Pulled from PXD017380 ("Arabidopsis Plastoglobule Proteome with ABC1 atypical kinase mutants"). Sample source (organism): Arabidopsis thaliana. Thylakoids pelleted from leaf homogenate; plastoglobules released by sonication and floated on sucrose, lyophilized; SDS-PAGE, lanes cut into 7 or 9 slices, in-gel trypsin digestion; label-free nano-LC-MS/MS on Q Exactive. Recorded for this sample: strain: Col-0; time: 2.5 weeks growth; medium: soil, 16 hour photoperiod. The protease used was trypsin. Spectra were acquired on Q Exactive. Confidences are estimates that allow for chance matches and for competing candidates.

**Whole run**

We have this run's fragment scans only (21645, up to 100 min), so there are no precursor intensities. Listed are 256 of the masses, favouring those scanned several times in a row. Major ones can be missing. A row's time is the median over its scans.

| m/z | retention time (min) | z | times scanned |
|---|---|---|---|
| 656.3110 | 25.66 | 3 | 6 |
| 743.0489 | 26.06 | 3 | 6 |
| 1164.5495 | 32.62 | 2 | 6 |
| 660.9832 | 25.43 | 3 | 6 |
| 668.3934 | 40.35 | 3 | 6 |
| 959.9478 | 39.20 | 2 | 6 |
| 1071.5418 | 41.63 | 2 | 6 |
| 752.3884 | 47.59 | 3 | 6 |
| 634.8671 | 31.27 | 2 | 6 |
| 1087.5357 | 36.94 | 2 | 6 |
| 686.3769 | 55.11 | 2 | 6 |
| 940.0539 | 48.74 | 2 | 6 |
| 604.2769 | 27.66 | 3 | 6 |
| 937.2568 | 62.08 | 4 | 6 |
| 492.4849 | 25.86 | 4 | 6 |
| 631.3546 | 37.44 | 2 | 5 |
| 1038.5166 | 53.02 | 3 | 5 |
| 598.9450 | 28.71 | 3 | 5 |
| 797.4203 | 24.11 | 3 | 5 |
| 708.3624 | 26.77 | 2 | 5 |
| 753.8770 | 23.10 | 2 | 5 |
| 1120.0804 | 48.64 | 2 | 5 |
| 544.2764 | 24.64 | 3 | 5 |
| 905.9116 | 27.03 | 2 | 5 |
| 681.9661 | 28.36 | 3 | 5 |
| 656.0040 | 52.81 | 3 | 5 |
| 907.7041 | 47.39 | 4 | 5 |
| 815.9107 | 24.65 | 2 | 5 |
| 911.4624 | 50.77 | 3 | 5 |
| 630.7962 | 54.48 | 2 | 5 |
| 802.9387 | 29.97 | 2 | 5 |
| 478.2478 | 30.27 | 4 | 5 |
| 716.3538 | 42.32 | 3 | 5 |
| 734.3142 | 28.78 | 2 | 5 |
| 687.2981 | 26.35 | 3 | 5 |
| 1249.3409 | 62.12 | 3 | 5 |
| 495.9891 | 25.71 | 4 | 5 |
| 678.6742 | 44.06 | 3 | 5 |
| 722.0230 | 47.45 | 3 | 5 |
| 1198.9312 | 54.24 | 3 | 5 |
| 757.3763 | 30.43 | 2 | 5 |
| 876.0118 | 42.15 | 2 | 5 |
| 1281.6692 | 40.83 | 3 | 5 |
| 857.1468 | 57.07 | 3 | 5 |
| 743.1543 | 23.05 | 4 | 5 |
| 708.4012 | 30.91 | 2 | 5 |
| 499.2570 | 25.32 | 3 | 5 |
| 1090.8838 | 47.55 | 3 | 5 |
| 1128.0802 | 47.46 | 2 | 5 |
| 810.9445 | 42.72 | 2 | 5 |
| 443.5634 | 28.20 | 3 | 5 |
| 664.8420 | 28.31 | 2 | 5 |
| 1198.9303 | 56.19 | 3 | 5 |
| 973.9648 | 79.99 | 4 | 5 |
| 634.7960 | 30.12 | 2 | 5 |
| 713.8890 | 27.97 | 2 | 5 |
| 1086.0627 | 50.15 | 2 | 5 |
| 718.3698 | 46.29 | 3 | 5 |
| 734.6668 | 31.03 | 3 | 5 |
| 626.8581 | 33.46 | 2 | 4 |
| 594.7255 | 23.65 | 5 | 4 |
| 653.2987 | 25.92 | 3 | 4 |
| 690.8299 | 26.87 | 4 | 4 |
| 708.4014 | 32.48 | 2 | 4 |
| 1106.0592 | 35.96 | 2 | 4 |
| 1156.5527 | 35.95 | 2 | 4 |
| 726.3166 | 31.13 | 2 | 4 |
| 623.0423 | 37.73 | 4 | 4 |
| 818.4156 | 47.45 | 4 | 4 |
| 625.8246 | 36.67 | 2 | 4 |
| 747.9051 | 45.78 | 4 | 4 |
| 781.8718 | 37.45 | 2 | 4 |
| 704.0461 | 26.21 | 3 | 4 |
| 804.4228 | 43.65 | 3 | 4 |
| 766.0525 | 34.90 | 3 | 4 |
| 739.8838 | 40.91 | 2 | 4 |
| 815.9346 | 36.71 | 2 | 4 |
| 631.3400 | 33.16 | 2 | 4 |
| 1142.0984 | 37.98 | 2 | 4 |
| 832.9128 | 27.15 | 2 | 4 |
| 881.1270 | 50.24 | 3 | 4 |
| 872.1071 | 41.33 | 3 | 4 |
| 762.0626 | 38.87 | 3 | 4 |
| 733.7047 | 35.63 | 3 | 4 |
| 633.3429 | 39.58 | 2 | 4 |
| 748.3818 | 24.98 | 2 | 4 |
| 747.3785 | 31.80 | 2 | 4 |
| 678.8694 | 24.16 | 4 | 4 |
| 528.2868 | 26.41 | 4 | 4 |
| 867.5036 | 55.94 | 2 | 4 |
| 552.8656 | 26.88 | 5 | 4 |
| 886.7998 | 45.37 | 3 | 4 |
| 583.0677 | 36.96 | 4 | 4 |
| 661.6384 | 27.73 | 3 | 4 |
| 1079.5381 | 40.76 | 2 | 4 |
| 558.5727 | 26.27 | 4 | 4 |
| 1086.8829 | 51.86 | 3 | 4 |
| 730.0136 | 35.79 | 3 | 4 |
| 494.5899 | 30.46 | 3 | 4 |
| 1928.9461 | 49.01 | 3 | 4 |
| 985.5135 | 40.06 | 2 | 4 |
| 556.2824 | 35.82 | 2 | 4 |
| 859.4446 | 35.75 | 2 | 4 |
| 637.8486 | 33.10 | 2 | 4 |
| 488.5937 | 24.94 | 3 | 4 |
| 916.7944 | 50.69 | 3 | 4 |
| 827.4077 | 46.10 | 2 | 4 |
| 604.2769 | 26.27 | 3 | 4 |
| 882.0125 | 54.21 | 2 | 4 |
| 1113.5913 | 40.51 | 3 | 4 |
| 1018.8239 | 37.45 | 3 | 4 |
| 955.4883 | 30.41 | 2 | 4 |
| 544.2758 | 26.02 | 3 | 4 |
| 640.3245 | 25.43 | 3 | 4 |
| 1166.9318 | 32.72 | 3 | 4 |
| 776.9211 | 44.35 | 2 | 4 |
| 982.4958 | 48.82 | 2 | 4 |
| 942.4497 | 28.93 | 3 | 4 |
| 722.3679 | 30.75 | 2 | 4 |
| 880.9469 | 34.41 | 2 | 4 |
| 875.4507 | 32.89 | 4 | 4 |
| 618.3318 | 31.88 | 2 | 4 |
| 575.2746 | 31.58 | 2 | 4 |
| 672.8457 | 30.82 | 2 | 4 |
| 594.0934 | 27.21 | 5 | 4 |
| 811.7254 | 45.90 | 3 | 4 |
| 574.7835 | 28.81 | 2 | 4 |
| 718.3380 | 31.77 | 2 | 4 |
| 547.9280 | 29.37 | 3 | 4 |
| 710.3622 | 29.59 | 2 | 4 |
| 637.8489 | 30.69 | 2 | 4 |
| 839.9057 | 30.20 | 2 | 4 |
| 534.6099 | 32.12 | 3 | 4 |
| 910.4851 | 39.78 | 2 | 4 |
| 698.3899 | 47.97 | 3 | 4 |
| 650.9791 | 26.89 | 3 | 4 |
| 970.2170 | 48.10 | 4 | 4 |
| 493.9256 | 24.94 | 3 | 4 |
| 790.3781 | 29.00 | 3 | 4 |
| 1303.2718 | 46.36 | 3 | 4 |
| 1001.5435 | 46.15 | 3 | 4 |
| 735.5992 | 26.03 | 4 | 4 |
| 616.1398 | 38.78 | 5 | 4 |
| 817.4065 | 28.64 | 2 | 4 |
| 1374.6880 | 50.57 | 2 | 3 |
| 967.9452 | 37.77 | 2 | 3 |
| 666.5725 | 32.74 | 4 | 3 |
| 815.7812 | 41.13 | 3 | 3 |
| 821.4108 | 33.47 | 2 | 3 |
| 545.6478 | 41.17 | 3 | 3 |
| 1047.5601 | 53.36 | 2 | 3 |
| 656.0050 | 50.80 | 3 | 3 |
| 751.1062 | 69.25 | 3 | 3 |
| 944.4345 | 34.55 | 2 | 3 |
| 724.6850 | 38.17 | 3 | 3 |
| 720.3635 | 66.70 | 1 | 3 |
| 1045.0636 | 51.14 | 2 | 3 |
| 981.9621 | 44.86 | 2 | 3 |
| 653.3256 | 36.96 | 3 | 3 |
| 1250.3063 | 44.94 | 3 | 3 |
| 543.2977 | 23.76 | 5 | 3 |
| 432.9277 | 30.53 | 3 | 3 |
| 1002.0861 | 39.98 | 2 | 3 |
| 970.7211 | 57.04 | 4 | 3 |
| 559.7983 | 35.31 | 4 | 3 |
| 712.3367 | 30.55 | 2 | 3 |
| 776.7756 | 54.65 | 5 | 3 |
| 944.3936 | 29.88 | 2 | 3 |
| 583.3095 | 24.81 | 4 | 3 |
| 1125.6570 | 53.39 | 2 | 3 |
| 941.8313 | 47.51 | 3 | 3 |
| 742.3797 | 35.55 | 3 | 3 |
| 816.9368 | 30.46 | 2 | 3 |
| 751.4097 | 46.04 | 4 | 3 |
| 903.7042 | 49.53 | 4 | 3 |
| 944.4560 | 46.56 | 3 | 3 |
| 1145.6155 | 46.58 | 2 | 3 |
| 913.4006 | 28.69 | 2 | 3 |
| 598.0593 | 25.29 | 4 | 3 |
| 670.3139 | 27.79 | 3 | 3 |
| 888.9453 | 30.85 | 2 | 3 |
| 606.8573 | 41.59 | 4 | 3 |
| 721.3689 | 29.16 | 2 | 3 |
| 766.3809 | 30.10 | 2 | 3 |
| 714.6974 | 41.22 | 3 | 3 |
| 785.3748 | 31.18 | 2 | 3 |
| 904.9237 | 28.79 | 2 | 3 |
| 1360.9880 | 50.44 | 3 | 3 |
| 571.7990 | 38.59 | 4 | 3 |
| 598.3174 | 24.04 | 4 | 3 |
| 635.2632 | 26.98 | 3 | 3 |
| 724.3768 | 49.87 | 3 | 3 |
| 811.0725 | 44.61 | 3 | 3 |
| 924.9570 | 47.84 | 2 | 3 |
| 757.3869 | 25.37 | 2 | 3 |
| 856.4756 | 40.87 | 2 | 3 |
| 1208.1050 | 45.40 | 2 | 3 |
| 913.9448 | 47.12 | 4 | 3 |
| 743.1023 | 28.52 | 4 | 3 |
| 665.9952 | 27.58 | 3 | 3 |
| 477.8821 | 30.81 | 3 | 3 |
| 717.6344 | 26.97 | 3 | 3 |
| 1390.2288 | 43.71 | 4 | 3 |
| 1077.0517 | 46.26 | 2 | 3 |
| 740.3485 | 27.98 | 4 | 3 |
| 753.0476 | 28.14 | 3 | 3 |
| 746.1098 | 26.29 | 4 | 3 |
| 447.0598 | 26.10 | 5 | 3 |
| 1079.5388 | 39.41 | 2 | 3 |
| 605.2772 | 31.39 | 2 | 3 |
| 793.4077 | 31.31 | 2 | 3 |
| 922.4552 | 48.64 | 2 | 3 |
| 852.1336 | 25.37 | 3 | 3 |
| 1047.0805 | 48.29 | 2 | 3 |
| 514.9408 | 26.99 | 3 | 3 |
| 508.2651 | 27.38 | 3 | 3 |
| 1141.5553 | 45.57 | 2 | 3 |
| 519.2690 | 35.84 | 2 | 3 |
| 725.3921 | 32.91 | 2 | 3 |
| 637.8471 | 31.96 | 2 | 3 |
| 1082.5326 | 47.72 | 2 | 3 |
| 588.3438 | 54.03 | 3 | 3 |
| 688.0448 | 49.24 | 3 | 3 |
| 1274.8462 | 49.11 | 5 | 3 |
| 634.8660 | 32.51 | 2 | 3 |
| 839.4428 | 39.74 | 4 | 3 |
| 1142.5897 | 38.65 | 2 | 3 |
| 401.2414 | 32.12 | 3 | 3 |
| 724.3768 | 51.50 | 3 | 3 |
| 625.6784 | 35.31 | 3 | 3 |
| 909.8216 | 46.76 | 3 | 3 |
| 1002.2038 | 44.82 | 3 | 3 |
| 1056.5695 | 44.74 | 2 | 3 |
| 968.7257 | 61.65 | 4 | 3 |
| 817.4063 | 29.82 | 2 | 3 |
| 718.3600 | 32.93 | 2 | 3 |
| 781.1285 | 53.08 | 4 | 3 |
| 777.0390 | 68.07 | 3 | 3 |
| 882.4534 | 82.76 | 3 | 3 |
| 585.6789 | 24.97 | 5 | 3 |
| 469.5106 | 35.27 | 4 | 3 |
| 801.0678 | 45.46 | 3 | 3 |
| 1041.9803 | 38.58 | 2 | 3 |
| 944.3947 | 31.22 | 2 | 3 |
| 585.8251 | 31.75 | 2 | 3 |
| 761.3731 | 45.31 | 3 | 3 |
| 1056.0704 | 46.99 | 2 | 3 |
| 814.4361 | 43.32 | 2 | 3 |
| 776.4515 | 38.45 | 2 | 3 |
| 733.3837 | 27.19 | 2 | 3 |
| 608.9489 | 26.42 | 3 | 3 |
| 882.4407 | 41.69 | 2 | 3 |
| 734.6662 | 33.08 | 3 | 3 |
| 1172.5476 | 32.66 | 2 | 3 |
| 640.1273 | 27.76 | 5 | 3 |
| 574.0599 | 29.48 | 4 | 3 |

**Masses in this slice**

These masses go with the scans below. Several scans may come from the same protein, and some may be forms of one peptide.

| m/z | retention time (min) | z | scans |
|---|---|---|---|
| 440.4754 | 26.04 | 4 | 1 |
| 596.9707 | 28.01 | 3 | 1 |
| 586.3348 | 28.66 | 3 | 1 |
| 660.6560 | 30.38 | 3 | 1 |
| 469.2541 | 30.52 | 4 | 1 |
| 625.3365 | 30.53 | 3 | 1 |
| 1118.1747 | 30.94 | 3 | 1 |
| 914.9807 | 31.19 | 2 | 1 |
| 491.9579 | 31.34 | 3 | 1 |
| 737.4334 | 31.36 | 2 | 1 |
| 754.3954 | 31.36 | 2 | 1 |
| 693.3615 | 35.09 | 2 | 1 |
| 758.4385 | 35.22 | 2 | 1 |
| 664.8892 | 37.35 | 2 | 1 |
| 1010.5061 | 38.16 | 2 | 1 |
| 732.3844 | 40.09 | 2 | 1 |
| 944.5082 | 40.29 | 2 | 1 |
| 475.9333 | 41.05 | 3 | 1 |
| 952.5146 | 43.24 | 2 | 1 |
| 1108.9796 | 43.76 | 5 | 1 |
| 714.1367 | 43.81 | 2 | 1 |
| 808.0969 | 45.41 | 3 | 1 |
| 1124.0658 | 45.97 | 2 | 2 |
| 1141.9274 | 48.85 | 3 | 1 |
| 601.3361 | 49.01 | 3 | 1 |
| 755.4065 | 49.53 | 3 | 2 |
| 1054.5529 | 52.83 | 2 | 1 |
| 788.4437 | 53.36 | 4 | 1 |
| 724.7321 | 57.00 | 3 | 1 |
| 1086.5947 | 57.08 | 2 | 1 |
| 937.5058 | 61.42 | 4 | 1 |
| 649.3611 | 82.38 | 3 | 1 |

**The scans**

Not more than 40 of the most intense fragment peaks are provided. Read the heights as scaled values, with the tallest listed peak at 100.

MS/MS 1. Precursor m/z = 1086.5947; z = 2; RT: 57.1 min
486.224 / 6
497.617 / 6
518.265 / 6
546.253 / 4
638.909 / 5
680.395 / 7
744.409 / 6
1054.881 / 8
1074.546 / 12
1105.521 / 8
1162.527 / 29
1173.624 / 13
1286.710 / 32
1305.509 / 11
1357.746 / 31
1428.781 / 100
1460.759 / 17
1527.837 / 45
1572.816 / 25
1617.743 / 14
Top candidate: VGLDM[+15.9949]LVAALVNDTIGTLAGGR
Match probability: 90%
From: Hexokinase-2 (HXK2, P93834)
Ion assignments: 1428.781 is y15; 1527.837 is y16; 1286.710 is y13; 1357.746 is y14; 1173.624 is y12; 1074.546 is y11; 680.395 is b7-CH4SO

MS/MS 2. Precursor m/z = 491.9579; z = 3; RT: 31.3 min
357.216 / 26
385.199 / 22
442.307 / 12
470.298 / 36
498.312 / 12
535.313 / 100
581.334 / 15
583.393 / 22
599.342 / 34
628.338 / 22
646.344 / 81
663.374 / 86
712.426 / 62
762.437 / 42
Top candidate: LKDILEVQTSSLK
Match probability: 99%
From: Hexokinase-2 (HXK2, P93834)
Ion assignments: 535.313 is y5; 663.374 is y6; 646.344 is y6-NH3; 712.426 is b6; 762.437 is y7; 470.298 is b4; 357.216 is b3; 583.393 is b5; 442.307 is a4

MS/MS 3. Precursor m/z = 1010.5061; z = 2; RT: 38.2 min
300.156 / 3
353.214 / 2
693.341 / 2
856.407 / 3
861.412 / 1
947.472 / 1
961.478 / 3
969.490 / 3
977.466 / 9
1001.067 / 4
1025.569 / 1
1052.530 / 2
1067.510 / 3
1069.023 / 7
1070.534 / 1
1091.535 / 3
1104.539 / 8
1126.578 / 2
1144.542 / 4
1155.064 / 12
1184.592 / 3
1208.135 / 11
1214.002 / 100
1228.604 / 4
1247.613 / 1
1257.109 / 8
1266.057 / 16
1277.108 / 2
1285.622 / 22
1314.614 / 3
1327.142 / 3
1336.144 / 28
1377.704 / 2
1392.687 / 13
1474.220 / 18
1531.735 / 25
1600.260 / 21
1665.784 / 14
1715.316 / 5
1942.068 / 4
Top candidate: unidentified

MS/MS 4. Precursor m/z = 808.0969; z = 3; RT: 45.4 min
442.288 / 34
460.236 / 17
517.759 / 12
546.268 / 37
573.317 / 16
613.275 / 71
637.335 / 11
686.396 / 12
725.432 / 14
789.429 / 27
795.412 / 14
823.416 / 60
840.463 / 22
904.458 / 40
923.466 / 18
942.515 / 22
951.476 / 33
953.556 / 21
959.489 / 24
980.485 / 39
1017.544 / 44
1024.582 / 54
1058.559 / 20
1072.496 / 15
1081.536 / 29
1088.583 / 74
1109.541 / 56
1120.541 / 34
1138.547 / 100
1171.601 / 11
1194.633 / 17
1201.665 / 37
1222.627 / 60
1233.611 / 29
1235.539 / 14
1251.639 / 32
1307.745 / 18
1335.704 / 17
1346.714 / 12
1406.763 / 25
Top candidate: YTNPDVVVAVILGTGTNAAYVER
Match probability: 90%
From: Hexokinase-2 (HXK2, P93834)
Ion assignments: 1138.547 is y11; 980.485 is y9; 1120.541 is y11-H2O; 1251.639 is y12; 1081.536 is y10; 959.489 is b9; 1058.559 is b10; 923.466 is y8; 1346.714 is y13-H2O; 637.335 is y5

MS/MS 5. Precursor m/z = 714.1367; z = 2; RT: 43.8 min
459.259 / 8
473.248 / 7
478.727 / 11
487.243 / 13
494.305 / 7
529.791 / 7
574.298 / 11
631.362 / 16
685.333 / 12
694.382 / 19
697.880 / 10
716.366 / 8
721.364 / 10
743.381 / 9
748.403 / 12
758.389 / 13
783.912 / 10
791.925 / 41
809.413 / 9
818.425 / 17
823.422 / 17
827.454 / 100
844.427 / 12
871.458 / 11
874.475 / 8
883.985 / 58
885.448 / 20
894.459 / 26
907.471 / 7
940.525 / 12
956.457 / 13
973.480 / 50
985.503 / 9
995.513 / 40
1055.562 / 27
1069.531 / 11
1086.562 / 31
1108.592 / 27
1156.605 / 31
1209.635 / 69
Top candidate: no peptide assigned

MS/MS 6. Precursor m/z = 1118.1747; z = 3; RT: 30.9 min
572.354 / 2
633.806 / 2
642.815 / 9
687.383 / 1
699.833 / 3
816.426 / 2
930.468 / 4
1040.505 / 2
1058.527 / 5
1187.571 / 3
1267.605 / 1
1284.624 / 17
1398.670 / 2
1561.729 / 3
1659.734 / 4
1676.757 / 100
Top candidate: EINGSTVDVSLQWC[+57.0215]SDAYSDTMLGYANSIR
Match probability: 60%
From: DNA gyrase subunit B, chloroplastic (GYRBC, Q9SS38), if the peptide is right
Ion assignments: 1676.757 is b15; 1659.734 is b15-NH3; 1561.729 is y14

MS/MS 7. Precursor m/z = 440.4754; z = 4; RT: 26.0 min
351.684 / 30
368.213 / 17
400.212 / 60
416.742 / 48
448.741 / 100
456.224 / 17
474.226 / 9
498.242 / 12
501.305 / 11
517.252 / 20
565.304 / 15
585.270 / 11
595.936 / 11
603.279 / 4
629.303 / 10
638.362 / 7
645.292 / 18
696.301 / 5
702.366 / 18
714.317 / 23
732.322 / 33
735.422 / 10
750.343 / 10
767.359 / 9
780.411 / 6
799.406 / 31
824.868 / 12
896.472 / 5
Top candidate: EFKEESIPPHLM[+15.9949]TGK
Match probability: 90%
From: Hexokinase-2 (HXK2, P93834)
Ion assignments: 448.741 is y8^2; 400.212 is y7^2; 416.742 is y8-CH4SO^2; 732.322 is b6-H2O; 799.406 is y7; 351.684 is y6^2; 702.366 is y6; 645.292 is b5-H2O; 368.213 is y7-CH4SO^2; 565.304 is y5; 501.305 is y5-CH4SO; 735.422 is y7-CH4SO; 750.343 is b6; 638.362 is y6-CH4SO; 896.472 is y8

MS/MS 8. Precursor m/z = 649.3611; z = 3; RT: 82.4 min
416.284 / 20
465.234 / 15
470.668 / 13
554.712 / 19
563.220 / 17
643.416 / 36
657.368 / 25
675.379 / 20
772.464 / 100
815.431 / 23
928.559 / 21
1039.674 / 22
Top candidate: TPVYTIASNAGVEGAVIVGK
Match probability: 90%
From: Chaperonin CPN60, mitochondrial (CPN60, P29197)
Ion assignments: 772.464 is y8; 643.416 is y7; 657.368 is b6-H2O; 815.431 is b8-H2O; 928.559 is y10; 675.379 is b6; 416.284 is y4

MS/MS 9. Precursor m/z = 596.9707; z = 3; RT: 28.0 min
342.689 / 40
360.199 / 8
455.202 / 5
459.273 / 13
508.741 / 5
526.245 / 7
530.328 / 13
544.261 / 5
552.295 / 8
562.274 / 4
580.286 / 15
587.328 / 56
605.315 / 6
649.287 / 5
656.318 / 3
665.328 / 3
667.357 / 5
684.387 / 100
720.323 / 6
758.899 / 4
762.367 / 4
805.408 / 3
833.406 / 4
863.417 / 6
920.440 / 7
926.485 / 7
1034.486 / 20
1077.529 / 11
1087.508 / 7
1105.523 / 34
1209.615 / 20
Top candidate: TPPRGTGASTWPYQNR
Match probability: 75%
From: hypothetical protein (AT9943_LOCUS10917, A0A7G2EPU8), if the peptide is right
Ion assignments: 1105.523 is y9-NH3; 1209.615 is b12; 1034.486 is y8-NH3; 580.286 is y4; 926.485 is b10; 526.245 is y8^2; 605.315 is b12^2; 863.417 is y6; 667.357 is b7; 562.274 is y4-H2O

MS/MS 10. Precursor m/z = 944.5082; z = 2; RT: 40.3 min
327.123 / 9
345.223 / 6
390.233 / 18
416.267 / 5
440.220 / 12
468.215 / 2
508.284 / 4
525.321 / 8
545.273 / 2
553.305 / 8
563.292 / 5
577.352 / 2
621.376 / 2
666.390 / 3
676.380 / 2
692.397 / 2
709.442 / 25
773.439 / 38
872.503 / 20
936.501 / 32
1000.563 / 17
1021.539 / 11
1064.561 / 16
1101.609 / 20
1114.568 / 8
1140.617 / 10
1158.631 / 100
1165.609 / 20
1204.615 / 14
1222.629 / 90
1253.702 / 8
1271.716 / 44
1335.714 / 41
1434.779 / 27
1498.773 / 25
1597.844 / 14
Top candidate: LLYYLGTQYPIM[+15.9949]GALR
Match probability: 99%
From: Adenylate kinase 5, chloroplastic (At5g35170, Q8VYL1)
Ion assignments: 1158.631 is y11-CH4SO; 1222.629 is y11; 1271.716 is y12-CH4SO; 1335.714 is y12; 773.439 is y7; 936.501 is y8; 1434.779 is y13-CH4SO; 709.442 is y7-CH4SO; 1498.773 is y13; 872.503 is y8-CH4SO; 1165.609 is y10; 1101.609 is y10-CH4SO; 1000.563 is y9-CH4SO; 1064.561 is y9; 1597.844 is y14-CH4SO; 1204.615 is y11-H2O; 440.220 is internal-LYY; 553.305 is b4; 416.267 is y4; 666.390 is b5; 676.380 is y6

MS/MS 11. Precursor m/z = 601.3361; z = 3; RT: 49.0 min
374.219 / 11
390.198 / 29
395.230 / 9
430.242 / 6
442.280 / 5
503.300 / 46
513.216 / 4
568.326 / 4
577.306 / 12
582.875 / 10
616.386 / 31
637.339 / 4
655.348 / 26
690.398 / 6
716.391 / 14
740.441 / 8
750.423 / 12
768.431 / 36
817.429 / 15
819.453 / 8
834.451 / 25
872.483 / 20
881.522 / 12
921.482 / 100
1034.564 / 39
Top candidate: SPPLPYLLSW[+31.9898]LLQSR
Match probability: 90%
From: Translocase of chloroplast 159, chloroplastic (TOC159, O81283)
Ion assignments: 921.482 is y7; 503.300 is y4; 1034.564 is y8; 768.431 is b7; 616.386 is y5; 655.348 is b6; 834.451 is y6; 817.429 is y6-NH3; 881.522 is b8; 750.423 is b7-H2O; 395.230 is b4; 740.441 is a7; 637.339 is b6-H2O

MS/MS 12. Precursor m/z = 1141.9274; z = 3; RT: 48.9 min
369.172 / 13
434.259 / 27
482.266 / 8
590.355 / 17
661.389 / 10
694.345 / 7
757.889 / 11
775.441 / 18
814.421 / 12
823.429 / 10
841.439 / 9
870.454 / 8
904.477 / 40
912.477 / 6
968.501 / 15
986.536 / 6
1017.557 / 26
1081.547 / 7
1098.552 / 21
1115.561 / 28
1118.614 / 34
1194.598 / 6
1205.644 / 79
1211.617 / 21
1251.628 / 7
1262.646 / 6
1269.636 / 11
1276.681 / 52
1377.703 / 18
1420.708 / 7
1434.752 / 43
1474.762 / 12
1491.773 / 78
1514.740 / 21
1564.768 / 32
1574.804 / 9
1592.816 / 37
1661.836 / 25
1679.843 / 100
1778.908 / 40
Top candidate: DLASLGNGLQELGYTIVSTGGTASTLENAGVSVTK
Match probability: 99%
From: MGS-like domain-containing protein (At2g35040, A0A5S9X4B6)
Ion assignments: 1679.843 is y18; 1205.644 is y12; 1491.773 is y16; 1276.681 is y13; 1434.752 is y15; 1778.908 is y19; 904.477 is y9; 1592.816 is y17; 1118.614 is y11; 434.259 is y4; 1017.557 is y10; 1661.836 is y18-H2O; 1211.617 is b12; 1098.552 is b11; 1514.740 is b15-H2O; 775.441 is y8; 1377.703 is y14; 590.355 is y6; 369.172 is b4-H2O; 1474.762 is y16-NH3; 823.429 is b9-H2O; 661.389 is y7; 1574.804 is y17-H2O; 841.439 is b9; 482.266 is b5-H2O; 1251.628 is b13-NH3; 1194.598 is b12-NH3

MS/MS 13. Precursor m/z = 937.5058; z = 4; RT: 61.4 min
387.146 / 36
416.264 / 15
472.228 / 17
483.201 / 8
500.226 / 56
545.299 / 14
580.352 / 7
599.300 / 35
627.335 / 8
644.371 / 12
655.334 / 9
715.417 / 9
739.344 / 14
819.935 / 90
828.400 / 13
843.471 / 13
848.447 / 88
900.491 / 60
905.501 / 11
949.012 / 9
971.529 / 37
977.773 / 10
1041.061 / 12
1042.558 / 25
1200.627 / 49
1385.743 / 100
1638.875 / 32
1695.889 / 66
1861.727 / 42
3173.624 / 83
Top candidate: unknown

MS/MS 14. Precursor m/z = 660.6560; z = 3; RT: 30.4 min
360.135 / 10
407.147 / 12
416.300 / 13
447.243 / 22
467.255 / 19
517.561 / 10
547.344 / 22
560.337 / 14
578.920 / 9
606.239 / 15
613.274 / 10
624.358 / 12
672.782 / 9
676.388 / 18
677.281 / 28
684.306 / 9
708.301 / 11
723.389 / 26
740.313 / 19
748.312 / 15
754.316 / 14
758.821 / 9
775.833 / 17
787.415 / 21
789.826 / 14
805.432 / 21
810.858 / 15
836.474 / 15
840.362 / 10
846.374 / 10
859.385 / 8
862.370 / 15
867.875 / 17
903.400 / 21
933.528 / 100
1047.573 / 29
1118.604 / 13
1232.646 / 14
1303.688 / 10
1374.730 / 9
Top candidate: M[+15.9949]VC[+57.0215]AQAANANPLYLHYK
Match probability: 99%
From: Threonine synthase 1, chloroplastic (TS1, Q9S7B5)
Ion assignments: 933.528 is y7; 1047.573 is y8; 677.281 is b6; 723.389 is y5; 447.243 is y3; 787.415 is y14^2; 836.474 is y6; 606.239 is b5; 862.370 is b8; 748.312 is b7; 1232.646 is y10; 1118.604 is y9; 624.358 is internal-PLYLH; 407.147 is b3; 360.135 is internal-C[+57.0215]AQ; 1303.688 is y11; 1374.730 is y12

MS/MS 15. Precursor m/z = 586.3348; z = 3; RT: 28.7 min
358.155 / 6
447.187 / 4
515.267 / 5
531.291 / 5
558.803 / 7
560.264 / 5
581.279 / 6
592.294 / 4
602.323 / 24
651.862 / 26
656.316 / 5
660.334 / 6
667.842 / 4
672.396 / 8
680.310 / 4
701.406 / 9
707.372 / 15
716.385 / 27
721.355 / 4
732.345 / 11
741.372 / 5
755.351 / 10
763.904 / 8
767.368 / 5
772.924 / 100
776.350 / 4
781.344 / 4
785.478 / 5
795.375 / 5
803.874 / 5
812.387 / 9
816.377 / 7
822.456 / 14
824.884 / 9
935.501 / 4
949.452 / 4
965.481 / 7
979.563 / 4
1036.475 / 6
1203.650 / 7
Top candidate: LVLEVSHH[+57.0215]LGQNVVR
Match probability: 65%
Other candidates: LVLEVSH[+57.0215]HLGQNVVR (10%)
The site of the modification is ambiguous.
From: ATP synthase subunit beta-1, mitochondrial (At5g08670, P83483) (or a close relative), if the peptide is right
Ion assignments (best match): 772.924 is y13^2; 716.385 is y12^2; 651.862 is y11^2; 602.323 is y10^2; 707.372 is y12-H2O^2; 822.456 is y14^2; 672.396 is y6; 763.904 is y13-H2O^2; 558.803 is y9^2; 1203.650 is y10; 785.478 is y7; 979.563 is y8

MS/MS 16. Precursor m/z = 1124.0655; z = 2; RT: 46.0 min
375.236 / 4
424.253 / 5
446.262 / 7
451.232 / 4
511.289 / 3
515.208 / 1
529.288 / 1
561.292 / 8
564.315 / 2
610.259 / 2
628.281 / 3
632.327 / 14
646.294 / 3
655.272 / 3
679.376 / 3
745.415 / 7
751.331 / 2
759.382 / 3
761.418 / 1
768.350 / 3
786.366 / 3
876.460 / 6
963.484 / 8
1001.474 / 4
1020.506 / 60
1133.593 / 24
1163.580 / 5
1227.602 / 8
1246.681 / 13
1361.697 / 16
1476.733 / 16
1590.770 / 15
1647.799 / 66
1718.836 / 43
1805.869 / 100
Top candidate: AVASISAGNDDLIGSMIADAIDK
Match probability: 99%
From: Chaperonin 60 subunit alpha 1, chloroplastic (CPN60A1, P21238)
Ion assignments: 1805.869 is y18; 1647.799 is y16; 1020.506 is y10; 1718.836 is y17; 1133.593 is y11; 1476.733 is y14; 1361.697 is y13; 1590.770 is y15; 632.327 is y6; 1246.681 is y12; 963.484 is y9; 561.292 is y5; 446.262 is y4; 745.415 is y7; 876.460 is y8; 424.253 is b5-H2O; 511.289 is b6-H2O

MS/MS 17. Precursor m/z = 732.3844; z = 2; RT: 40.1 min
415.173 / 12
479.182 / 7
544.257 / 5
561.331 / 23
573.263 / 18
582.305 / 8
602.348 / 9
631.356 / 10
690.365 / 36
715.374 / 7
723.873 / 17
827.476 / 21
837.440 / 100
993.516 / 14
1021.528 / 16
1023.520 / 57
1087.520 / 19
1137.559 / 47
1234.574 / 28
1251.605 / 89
Top candidate: VLNNWFESDVLK
Match probability: 99%
From: Pyridine nucleotide-disulfide oxidoreductase domain-containing protein 2 (AT9943_LOCUS21735, A0A7G2FJC2)
Ion assignments: 837.440 is y7; 1251.605 is y10; 1023.520 is y8; 1137.559 is y9; 690.365 is y6; 1234.574 is y10-NH3; 561.331 is y5; 723.873 is precursor-NH3^2; 415.173 is internal-NNW; 479.182 is internal-FESD

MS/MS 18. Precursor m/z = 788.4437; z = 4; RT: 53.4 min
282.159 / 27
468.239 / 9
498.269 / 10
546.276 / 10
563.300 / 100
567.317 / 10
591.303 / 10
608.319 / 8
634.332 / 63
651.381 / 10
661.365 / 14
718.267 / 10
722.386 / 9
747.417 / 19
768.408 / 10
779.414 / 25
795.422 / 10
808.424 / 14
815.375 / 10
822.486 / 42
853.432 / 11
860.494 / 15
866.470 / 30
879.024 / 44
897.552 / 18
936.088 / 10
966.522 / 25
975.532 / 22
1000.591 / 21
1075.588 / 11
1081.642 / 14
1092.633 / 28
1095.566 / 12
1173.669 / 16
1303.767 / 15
Top candidate: DAPALVDLATGQEILATGIKVVDLLAPYQR
Match probability: 90%
From: ATP synthase subunit beta-1, mitochondrial (At5g08670, P83483) (or a close relative)
Ion assignments: 563.300 is y4; 634.332 is y5; 879.024 is y16^2; 822.486 is y15^2; 866.470 is b9; 1092.633 is y20^2; 975.532 is y8; 747.417 is y6; 1173.669 is y10; 860.494 is y7; 651.381 is y11^2; 567.317 is b6; 795.422 is b8; 546.276 is y4-NH3; 468.239 is b5

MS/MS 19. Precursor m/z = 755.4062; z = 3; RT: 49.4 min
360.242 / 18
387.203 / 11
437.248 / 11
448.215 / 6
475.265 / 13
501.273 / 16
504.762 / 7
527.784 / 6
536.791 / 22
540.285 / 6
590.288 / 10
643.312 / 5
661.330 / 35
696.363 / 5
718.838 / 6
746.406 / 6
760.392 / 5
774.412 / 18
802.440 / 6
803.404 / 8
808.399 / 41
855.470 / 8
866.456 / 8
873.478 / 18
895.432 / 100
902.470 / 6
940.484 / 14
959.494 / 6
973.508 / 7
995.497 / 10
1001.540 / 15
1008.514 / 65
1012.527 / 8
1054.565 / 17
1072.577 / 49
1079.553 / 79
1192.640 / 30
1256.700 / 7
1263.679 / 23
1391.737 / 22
Top candidate: IGTLM[+15.9949]ELVQALALSFADDGKR
Match probability: 99%
From: Adenylate kinase 5, chloroplastic (At5g35170, Q8VYL1)
Ion assignments: 895.432 is y8; 1079.553 is y10; 1008.514 is y9; 1072.577 is b10; 808.399 is y7; 661.330 is b6; 1192.640 is y11; 1263.679 is y12; 1391.737 is y13; 360.242 is y3; 873.478 is b8; 774.412 is b7; 1054.565 is b10-H2O; 1001.540 is b9; 940.484 is y17^2; 475.265 is y4; 590.288 is y5; 855.470 is b8-H2O; 1256.700 is b12; 504.762 is y9^2; 802.440 is y15^2; 448.215 is y8^2; 540.285 is y10^2; 696.363 is y13^2; 643.312 is b6-H2O

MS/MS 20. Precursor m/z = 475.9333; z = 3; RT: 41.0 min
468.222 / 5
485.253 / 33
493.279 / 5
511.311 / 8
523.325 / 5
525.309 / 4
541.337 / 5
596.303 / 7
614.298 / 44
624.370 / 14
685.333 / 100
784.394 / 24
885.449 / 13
Top candidate: VGLTGLTVAEYFR
Match probability: 90%
From: ATP synthase subunit beta-1, mitochondrial (At5g08670, P83483) (or a close relative)
Ion assignments: 685.333 is y5; 614.298 is y4; 485.253 is y3; 784.394 is y6; 624.370 is b7-H2O; 885.449 is y7; 523.325 is b6-H2O; 468.222 is y3-NH3; 541.337 is b6

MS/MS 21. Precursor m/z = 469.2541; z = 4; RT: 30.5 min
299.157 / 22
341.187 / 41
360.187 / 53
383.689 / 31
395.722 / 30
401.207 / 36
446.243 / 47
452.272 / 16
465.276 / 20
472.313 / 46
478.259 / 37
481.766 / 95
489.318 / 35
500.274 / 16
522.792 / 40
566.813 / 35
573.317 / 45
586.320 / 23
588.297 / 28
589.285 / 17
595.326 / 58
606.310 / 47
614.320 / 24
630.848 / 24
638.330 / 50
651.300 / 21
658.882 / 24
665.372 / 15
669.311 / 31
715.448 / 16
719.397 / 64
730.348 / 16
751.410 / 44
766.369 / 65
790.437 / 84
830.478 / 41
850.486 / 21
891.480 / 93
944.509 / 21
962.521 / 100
Top candidate: SLAEVNAGGIATAIQHHGK
Match probability: 99%
From: MGS-like domain-containing protein (At2g35040, A0A5S9X4B6)
Ion assignments: 962.521 is y9; 481.766 is y9^2; 891.480 is y8; 790.437 is y7; 719.397 is y6; 595.326 is y12^2; 446.243 is y8^2; 606.310 is y5; 341.187 is y3; 478.259 is y4; 401.207 is b4; 566.813 is y11^2; 395.722 is y7^2; 614.320 is b6; 630.848 is y13^2; 586.320 is y12-H2O^2; 944.509 is y9-H2O; 589.285 is y5-NH3; 500.274 is b5

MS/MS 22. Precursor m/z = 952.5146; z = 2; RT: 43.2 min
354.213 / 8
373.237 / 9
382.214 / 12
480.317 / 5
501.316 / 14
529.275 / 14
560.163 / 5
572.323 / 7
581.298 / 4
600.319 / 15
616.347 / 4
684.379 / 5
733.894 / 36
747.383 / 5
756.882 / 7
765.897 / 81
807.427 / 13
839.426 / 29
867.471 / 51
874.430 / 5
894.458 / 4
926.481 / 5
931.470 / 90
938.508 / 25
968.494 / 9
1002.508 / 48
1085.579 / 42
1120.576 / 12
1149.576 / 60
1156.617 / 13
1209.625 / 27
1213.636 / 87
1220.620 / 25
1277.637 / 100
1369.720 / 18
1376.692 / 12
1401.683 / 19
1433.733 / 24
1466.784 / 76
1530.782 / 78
Top candidate: LIFPGVGAFAPAM[+15.9949]DVLNR
Match probability: 99%
From: Imidazole glycerol phosphate synthase hisHF, chloroplastic (HISN4, Q9SZ30)
Ion assignments: 1277.637 is y12; 931.470 is y8; 1213.636 is y12-CH4SO; 765.897 is y15^2; 1530.782 is y15; 1466.784 is y15-CH4SO; 1149.576 is y10; 867.471 is y8-CH4SO; 1002.508 is y9; 1085.579 is y10-CH4SO; 733.894 is y15-CH4SO^2; 839.426 is y16^2; 1220.620 is y11; 938.508 is y9-CH4SO; 1433.733 is y14; 1369.720 is y14-CH4SO; 501.316 is y4; 529.275 is internal-PGVGAF; 807.427 is y16-CH4SO^2; 1156.617 is y11-CH4SO; 1376.692 is y13; 756.882 is y15-H2O^2; 616.347 is y5

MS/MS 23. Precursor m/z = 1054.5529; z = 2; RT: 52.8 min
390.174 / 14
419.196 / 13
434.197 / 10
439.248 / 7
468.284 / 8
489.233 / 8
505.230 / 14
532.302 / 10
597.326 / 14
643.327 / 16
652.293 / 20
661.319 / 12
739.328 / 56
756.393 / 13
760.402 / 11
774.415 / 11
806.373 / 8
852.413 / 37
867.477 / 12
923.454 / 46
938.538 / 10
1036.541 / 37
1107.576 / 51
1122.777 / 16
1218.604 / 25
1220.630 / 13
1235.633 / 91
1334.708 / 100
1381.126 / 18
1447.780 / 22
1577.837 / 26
Against scan 19, the neutral mass is about 156.11 Da lighter. Recurring here: scan 19's b6 and b7. Moved by the same mass: that scan's y7 to 652.293 (y6 here), y8 to 739.328 (y7 here), y9 to 852.413 (y8 here), y10 to 923.454 (y9 here), y11 to 1036.541 (y10 here).
Top candidate: IGTLM[+15.9949]ELVQALALSFADDGK
Match probability: 99%
From: Adenylate kinase 5, chloroplastic (At5g35170, Q8VYL1)
Ion assignments: 1334.708 is y13; 1235.633 is y12; 739.328 is y7; 1107.576 is y11; 923.454 is y9; 1036.541 is y10; 852.413 is y8; 1218.604 is y12-NH3; 1447.780 is y14; 652.293 is y6; 643.327 is b6-H2O; 390.174 is internal-LM[+15.9949]E; 597.326 is b6-CH4SO; 505.230 is y5; 419.196 is internal-GTLM[+15.9949]; 756.393 is b7-H2O; 661.319 is b6; 774.415 is b7; 434.197 is y4; 468.284 is b5-CH4SO

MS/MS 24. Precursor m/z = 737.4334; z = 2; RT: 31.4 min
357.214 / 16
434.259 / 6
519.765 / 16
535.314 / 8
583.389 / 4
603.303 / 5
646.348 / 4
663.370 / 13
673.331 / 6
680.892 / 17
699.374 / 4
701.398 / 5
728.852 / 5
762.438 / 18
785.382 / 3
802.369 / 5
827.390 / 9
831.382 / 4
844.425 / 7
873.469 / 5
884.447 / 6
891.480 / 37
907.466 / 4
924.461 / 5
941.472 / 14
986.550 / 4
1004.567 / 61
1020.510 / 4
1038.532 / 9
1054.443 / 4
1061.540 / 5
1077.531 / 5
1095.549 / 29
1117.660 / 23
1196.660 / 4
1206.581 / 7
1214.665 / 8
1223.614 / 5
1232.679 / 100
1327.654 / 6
The same neutral mass as scan 2, in a different charge state and at about the same time. The peaks in common include scan 2's b3, b5, y5, y6 and y7.
Top candidate: LKDILEVQTSSLK
Match probability: 99%
From: Hexokinase-2 (HXK2, P93834)
Ion assignments: 1232.679 is y11; 1004.567 is y9; 891.480 is y8; 1117.660 is y10; 762.438 is y7; 680.892 is y12^2; 357.214 is b3; 663.370 is y6; 535.314 is y5; 1214.665 is b11; 434.259 is y4; 873.469 is y8-H2O; 986.550 is y9-H2O; 646.348 is y6-NH3; 1196.660 is b11-H2O; 583.389 is b5

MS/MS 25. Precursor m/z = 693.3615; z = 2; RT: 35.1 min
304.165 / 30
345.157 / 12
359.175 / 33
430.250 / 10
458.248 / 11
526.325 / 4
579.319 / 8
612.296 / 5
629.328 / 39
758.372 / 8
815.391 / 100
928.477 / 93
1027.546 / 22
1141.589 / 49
Top candidate: IMNVLGEPIDER
Match probability: 99%
From: ATP synthase subunit beta-1, mitochondrial (At5g08670, P83483) (or a close relative)
Ion assignments: 815.391 is y7; 928.477 is y8; 1141.589 is y10; 629.328 is y5; 359.175 is b3; 304.165 is y2; 1027.546 is y9; 458.248 is b4; 430.250 is a4; 758.372 is y6; 612.296 is y5-NH3

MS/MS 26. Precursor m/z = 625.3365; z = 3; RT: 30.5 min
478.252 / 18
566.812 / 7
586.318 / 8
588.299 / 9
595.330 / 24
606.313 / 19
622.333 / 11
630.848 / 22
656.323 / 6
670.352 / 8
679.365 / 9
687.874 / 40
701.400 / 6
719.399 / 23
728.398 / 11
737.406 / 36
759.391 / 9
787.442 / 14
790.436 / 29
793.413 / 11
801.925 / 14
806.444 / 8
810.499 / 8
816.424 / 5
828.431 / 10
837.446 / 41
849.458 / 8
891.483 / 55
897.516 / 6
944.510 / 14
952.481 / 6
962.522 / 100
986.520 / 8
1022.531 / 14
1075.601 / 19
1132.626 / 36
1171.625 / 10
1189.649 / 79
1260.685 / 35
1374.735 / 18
Same neutral mass as scan 21, in a different charge state and at about the same time. Shared peaks include that scan's y5, y6, y7, y8, y9, y11^2, y12^2 and y13^2.
Top candidate: SLAEVNAGGIATAIQHHGK
Match probability: 99%
From: MGS-like domain-containing protein (At2g35040, A0A5S9X4B6)
Ion assignments: 962.522 is y9; 1189.649 is y12; 891.483 is y8; 837.446 is y17^2; 687.874 is y14^2; 1132.626 is y11; 737.406 is y15^2; 1260.685 is y13; 790.436 is y7; 595.330 is y12^2; 719.399 is y6; 630.848 is y13^2; 1075.601 is y10; 606.313 is y5; 478.252 is y4; 1374.735 is y14; 801.925 is y16^2; 944.510 is y9-H2O; 793.413 is y16-NH3^2; 622.333 is y13-NH3^2; 728.398 is y15-H2O^2; 828.431 is y17-H2O^2; 586.318 is y12-H2O^2; 566.812 is y11^2

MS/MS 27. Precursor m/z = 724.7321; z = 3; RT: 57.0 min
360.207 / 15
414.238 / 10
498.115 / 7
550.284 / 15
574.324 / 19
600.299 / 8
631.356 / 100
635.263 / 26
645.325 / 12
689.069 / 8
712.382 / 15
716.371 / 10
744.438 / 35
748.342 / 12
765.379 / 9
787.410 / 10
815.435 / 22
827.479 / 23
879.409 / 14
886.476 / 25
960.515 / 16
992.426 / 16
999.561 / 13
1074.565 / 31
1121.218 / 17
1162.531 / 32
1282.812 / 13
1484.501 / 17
Top candidate: VGLDM[+15.9949]LVAALVNDTIGTLAGGR
Match probability: 90%
From: Hexokinase-2 (HXK2, P93834)
Ion assignments: 631.356 is y7; 744.438 is y8; 1074.565 is y11; 886.476 is b9; 827.479 is y9-H2O; 815.435 is b8; 574.324 is y6; 960.515 is y10; 999.561 is b10; 645.325 is b6; 414.238 is y9-H2O^2

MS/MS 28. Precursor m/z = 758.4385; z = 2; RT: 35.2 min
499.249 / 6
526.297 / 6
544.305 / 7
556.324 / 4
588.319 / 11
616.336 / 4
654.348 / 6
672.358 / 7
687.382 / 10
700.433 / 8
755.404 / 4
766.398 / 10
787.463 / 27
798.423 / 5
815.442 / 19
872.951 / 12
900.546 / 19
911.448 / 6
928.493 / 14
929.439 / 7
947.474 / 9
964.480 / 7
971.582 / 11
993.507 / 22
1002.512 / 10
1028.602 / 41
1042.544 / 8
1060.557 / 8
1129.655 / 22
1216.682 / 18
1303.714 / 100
Top candidate: IVSSTGALSLTEIPK
Match probability: 99%
From: Dihydrolipoyl dehydrogenase 2, mitochondrial (LPD2, Q9M5K2)
Ion assignments: 1303.714 is y13; 1028.602 is y10; 787.463 is y7; 1129.655 is y11; 900.546 is y8; 1216.682 is y12; 971.582 is y9; 700.433 is y6; 616.336 is b7; 556.324 is y11-H2O^2

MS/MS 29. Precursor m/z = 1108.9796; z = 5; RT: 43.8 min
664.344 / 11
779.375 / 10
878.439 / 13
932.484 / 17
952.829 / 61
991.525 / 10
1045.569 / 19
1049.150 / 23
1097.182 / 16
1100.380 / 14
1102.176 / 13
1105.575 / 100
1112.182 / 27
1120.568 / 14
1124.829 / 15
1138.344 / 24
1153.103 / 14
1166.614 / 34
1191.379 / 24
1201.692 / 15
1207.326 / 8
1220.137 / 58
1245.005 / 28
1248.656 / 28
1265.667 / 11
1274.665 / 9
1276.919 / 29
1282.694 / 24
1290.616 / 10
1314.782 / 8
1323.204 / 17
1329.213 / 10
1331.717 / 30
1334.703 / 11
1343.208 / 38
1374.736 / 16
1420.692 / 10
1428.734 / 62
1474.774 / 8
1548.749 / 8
Top candidate: unassigned

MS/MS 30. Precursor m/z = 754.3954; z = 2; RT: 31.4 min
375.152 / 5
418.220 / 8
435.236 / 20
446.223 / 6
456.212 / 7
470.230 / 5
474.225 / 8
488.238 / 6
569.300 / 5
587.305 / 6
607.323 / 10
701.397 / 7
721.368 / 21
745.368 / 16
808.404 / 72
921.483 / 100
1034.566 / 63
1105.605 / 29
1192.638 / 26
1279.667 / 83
Top candidate: VESSAILSNATPYR
Match probability: 99%
From: Pyridine nucleotide-disulfide oxidoreductase domain-containing protein 2 (AT9943_LOCUS21735, A0A7G2FJC2)
Ion assignments: 921.483 is y8; 1279.667 is y12; 808.404 is y7; 1034.566 is y9; 1105.605 is y10; 1192.638 is y11; 721.368 is y6; 435.236 is y3; 607.323 is y5; 474.225 is b5; 456.212 is b5-H2O; 446.223 is a5; 587.305 is b6; 569.300 is b6-H2O; 375.152 is internal-ESSA

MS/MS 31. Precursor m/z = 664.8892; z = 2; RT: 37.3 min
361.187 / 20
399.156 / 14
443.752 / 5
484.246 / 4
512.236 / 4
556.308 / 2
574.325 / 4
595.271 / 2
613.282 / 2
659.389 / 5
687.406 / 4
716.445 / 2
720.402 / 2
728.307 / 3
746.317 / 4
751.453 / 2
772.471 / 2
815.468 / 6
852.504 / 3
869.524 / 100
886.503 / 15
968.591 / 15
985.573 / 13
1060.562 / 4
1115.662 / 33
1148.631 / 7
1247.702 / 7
Top candidate: NVFVPLTVGGGIR
Match probability: 90%
From: Imidazole glycerol phosphate synthase hisHF, chloroplastic (HISN4, Q9SZ30)
Ion assignments: 869.524 is y9; 1115.662 is y11; 361.187 is b3; 968.591 is y10; 659.389 is y7; 852.504 is b8-H2O; 772.471 is y8

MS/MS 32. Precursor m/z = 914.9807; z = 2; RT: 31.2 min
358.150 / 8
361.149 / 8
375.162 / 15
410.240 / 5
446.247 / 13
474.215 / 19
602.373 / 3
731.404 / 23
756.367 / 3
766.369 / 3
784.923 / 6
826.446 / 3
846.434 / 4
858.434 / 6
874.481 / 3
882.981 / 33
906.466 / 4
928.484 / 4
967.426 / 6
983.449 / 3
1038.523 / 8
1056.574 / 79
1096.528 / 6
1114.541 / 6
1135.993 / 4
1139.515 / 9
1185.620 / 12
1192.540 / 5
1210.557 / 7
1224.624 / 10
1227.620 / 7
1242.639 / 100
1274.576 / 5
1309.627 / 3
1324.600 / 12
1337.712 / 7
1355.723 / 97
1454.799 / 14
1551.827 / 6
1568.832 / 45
Top candidate: IM[+15.9949]NVLGEPIDERGEIK
Match probability: 99%
From: ATP synthase subunit beta-1, mitochondrial (At5g08670, P83483) (or a close relative)
Ion assignments: 1242.639 is y11; 1355.723 is y12; 1056.574 is y9; 1568.832 is y14; 882.981 is precursor-CH4SO^2; 731.404 is y6; 1454.799 is y13; 1185.620 is y10; 1224.624 is y11-H2O; 358.150 is b3-NH3; 1337.712 is y12-H2O; 1210.557 is b11-NH3; 1551.827 is y14-NH3; 784.923 is y14^2; 858.434 is y15^2; 410.240 is b4-CH4SO; 846.434 is y7; 906.466 is precursor-NH3^2; 602.373 is y5; 826.446 is y15-CH4SO^2; 756.367 is b7-NH3

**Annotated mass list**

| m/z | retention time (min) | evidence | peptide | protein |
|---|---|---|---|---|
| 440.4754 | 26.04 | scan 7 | EFKEESIPPHLM[+15.9949]TGK | HXK2 |
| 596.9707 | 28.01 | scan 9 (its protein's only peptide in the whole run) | TPPRGTGASTWPYQNR (uncertain) | hypothetical protein (A0A7G2EPU8), if the peptide is right (rests on one peptide) |
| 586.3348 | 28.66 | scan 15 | LVLEVSHH[+57.0215]LGQNVVR (uncertain) | At5g08670 (or a close relative), if the peptide is right |
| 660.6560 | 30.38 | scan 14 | M[+15.9949]VC[+57.0215]AQAANANPLYLHYK | TS1 |
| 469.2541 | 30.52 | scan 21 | SLAEVNAGGIATAIQHHGK | MGS-like domain-containing protein (A0A5S9X4B6) |
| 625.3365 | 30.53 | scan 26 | SLAEVNAGGIATAIQHHGK | MGS-like domain-containing protein (A0A5S9X4B6) |
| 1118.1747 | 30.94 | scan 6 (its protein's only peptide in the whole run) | EINGSTVDVSLQWC[+57.0215]SDAYSDTMLGYANSIR (uncertain) | GYRBC, if the peptide is right (rests on one peptide) |
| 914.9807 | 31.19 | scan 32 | IM[+15.9949]NVLGEPIDERGEIK | At5g08670 (or a close relative) |
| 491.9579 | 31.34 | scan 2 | LKDILEVQTSSLK | HXK2 |
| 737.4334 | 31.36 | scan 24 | LKDILEVQTSSLK | HXK2 |
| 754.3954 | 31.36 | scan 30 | VESSAILSNATPYR | Pyridine nucleotide-disulfide oxidoreductase domain-containing protein 2 (A0A7G2FJC2) |
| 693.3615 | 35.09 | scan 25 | IMNVLGEPIDER | At5g08670 (or a close relative) |
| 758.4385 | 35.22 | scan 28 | IVSSTGALSLTEIPK | LPD2 |
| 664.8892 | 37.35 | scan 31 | NVFVPLTVGGGIR | HISN4 |
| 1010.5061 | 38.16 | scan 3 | unknown | - |
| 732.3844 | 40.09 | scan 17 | VLNNWFESDVLK | Pyridine nucleotide-disulfide oxidoreductase domain-containing protein 2 (A0A7G2FJC2) |
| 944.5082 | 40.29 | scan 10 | LLYYLGTQYPIM[+15.9949]GALR | At5g35170 |
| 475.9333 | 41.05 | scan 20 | VGLTGLTVAEYFR | At5g08670 (or a close relative) |
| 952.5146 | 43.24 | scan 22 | LIFPGVGAFAPAM[+15.9949]DVLNR | HISN4 |
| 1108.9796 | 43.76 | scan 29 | unknown | - |
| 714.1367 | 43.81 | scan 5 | unknown | - |
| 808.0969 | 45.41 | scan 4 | YTNPDVVVAVILGTGTNAAYVER | HXK2 |
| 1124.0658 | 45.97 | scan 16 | AVASISAGNDDLIGSMIADAIDK | CPN60A1 |
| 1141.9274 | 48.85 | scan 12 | DLASLGNGLQELGYTIVSTGGTASTLENAGVSVTK | MGS-like domain-containing protein (A0A5S9X4B6) |
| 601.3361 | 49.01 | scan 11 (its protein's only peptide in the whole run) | SPPLPYLLSW[+31.9898]LLQSR | TOC159 (rests on one peptide) |
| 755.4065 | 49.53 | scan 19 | IGTLM[+15.9949]ELVQALALSFADDGKR | At5g35170 |
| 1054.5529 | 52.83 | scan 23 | IGTLM[+15.9949]ELVQALALSFADDGK | At5g35170 |
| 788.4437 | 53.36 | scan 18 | DAPALVDLATGQEILATGIKVVDLLAPYQR | At5g08670 (or a close relative) |
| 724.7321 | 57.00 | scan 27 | VGLDM[+15.9949]LVAALVNDTIGTLAGGR | HXK2 |
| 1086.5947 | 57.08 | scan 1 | VGLDM[+15.9949]LVAALVNDTIGTLAGGR | HXK2 |
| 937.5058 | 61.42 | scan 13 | unknown | - |
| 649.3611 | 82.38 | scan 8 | TPVYTIASNAGVEGAVIVGK | CPN60 |

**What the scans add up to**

- Scans 1, 2, 4, 7, 24 and 27: 4 peptides of Hexokinase-2 (HXK2, P93834). These scans cover residues 125-139, 218-262 and 378-390 of its 502 residues.
- Scans 10, 19 and 23: 3 peptides of Adenylate kinase 5, chloroplastic (At5g35170, Q8VYL1). These scans cover residues 360-380 and 509-524 of its 588 residues.
- Scans 12, 21 and 26: 2 peptides of MGS-like domain-containing protein (At2g35040, A0A5S9X4B6). These scans cover residues 83-117 and 300-318 of its 596 residues.
- Scans 17 and 30: 2 peptides of Pyridine nucleotide-disulfide oxidoreductase domain-containing protein 2 (AT9943_LOCUS21735, A0A7G2FJC2). These scans cover residues 483-494 and 586-599 of its 974 residues.
- Scans 18, 20, 25 and 32: 4 peptides of ATP synthase subunit beta-1, mitochondrial (At5g08670, P83483). These scans cover residues 169-184, 194-223 and 309-321 of its 556 residues. Each could also come from a close relative. Scan 15 may belong here too.
- Scans 22 and 31: 2 peptides of Imidazole glycerol phosphate synthase hisHF, chloroplastic (HISN4, Q9SZ30). These scans cover residues 103-120 and 366-378 of its 592 residues.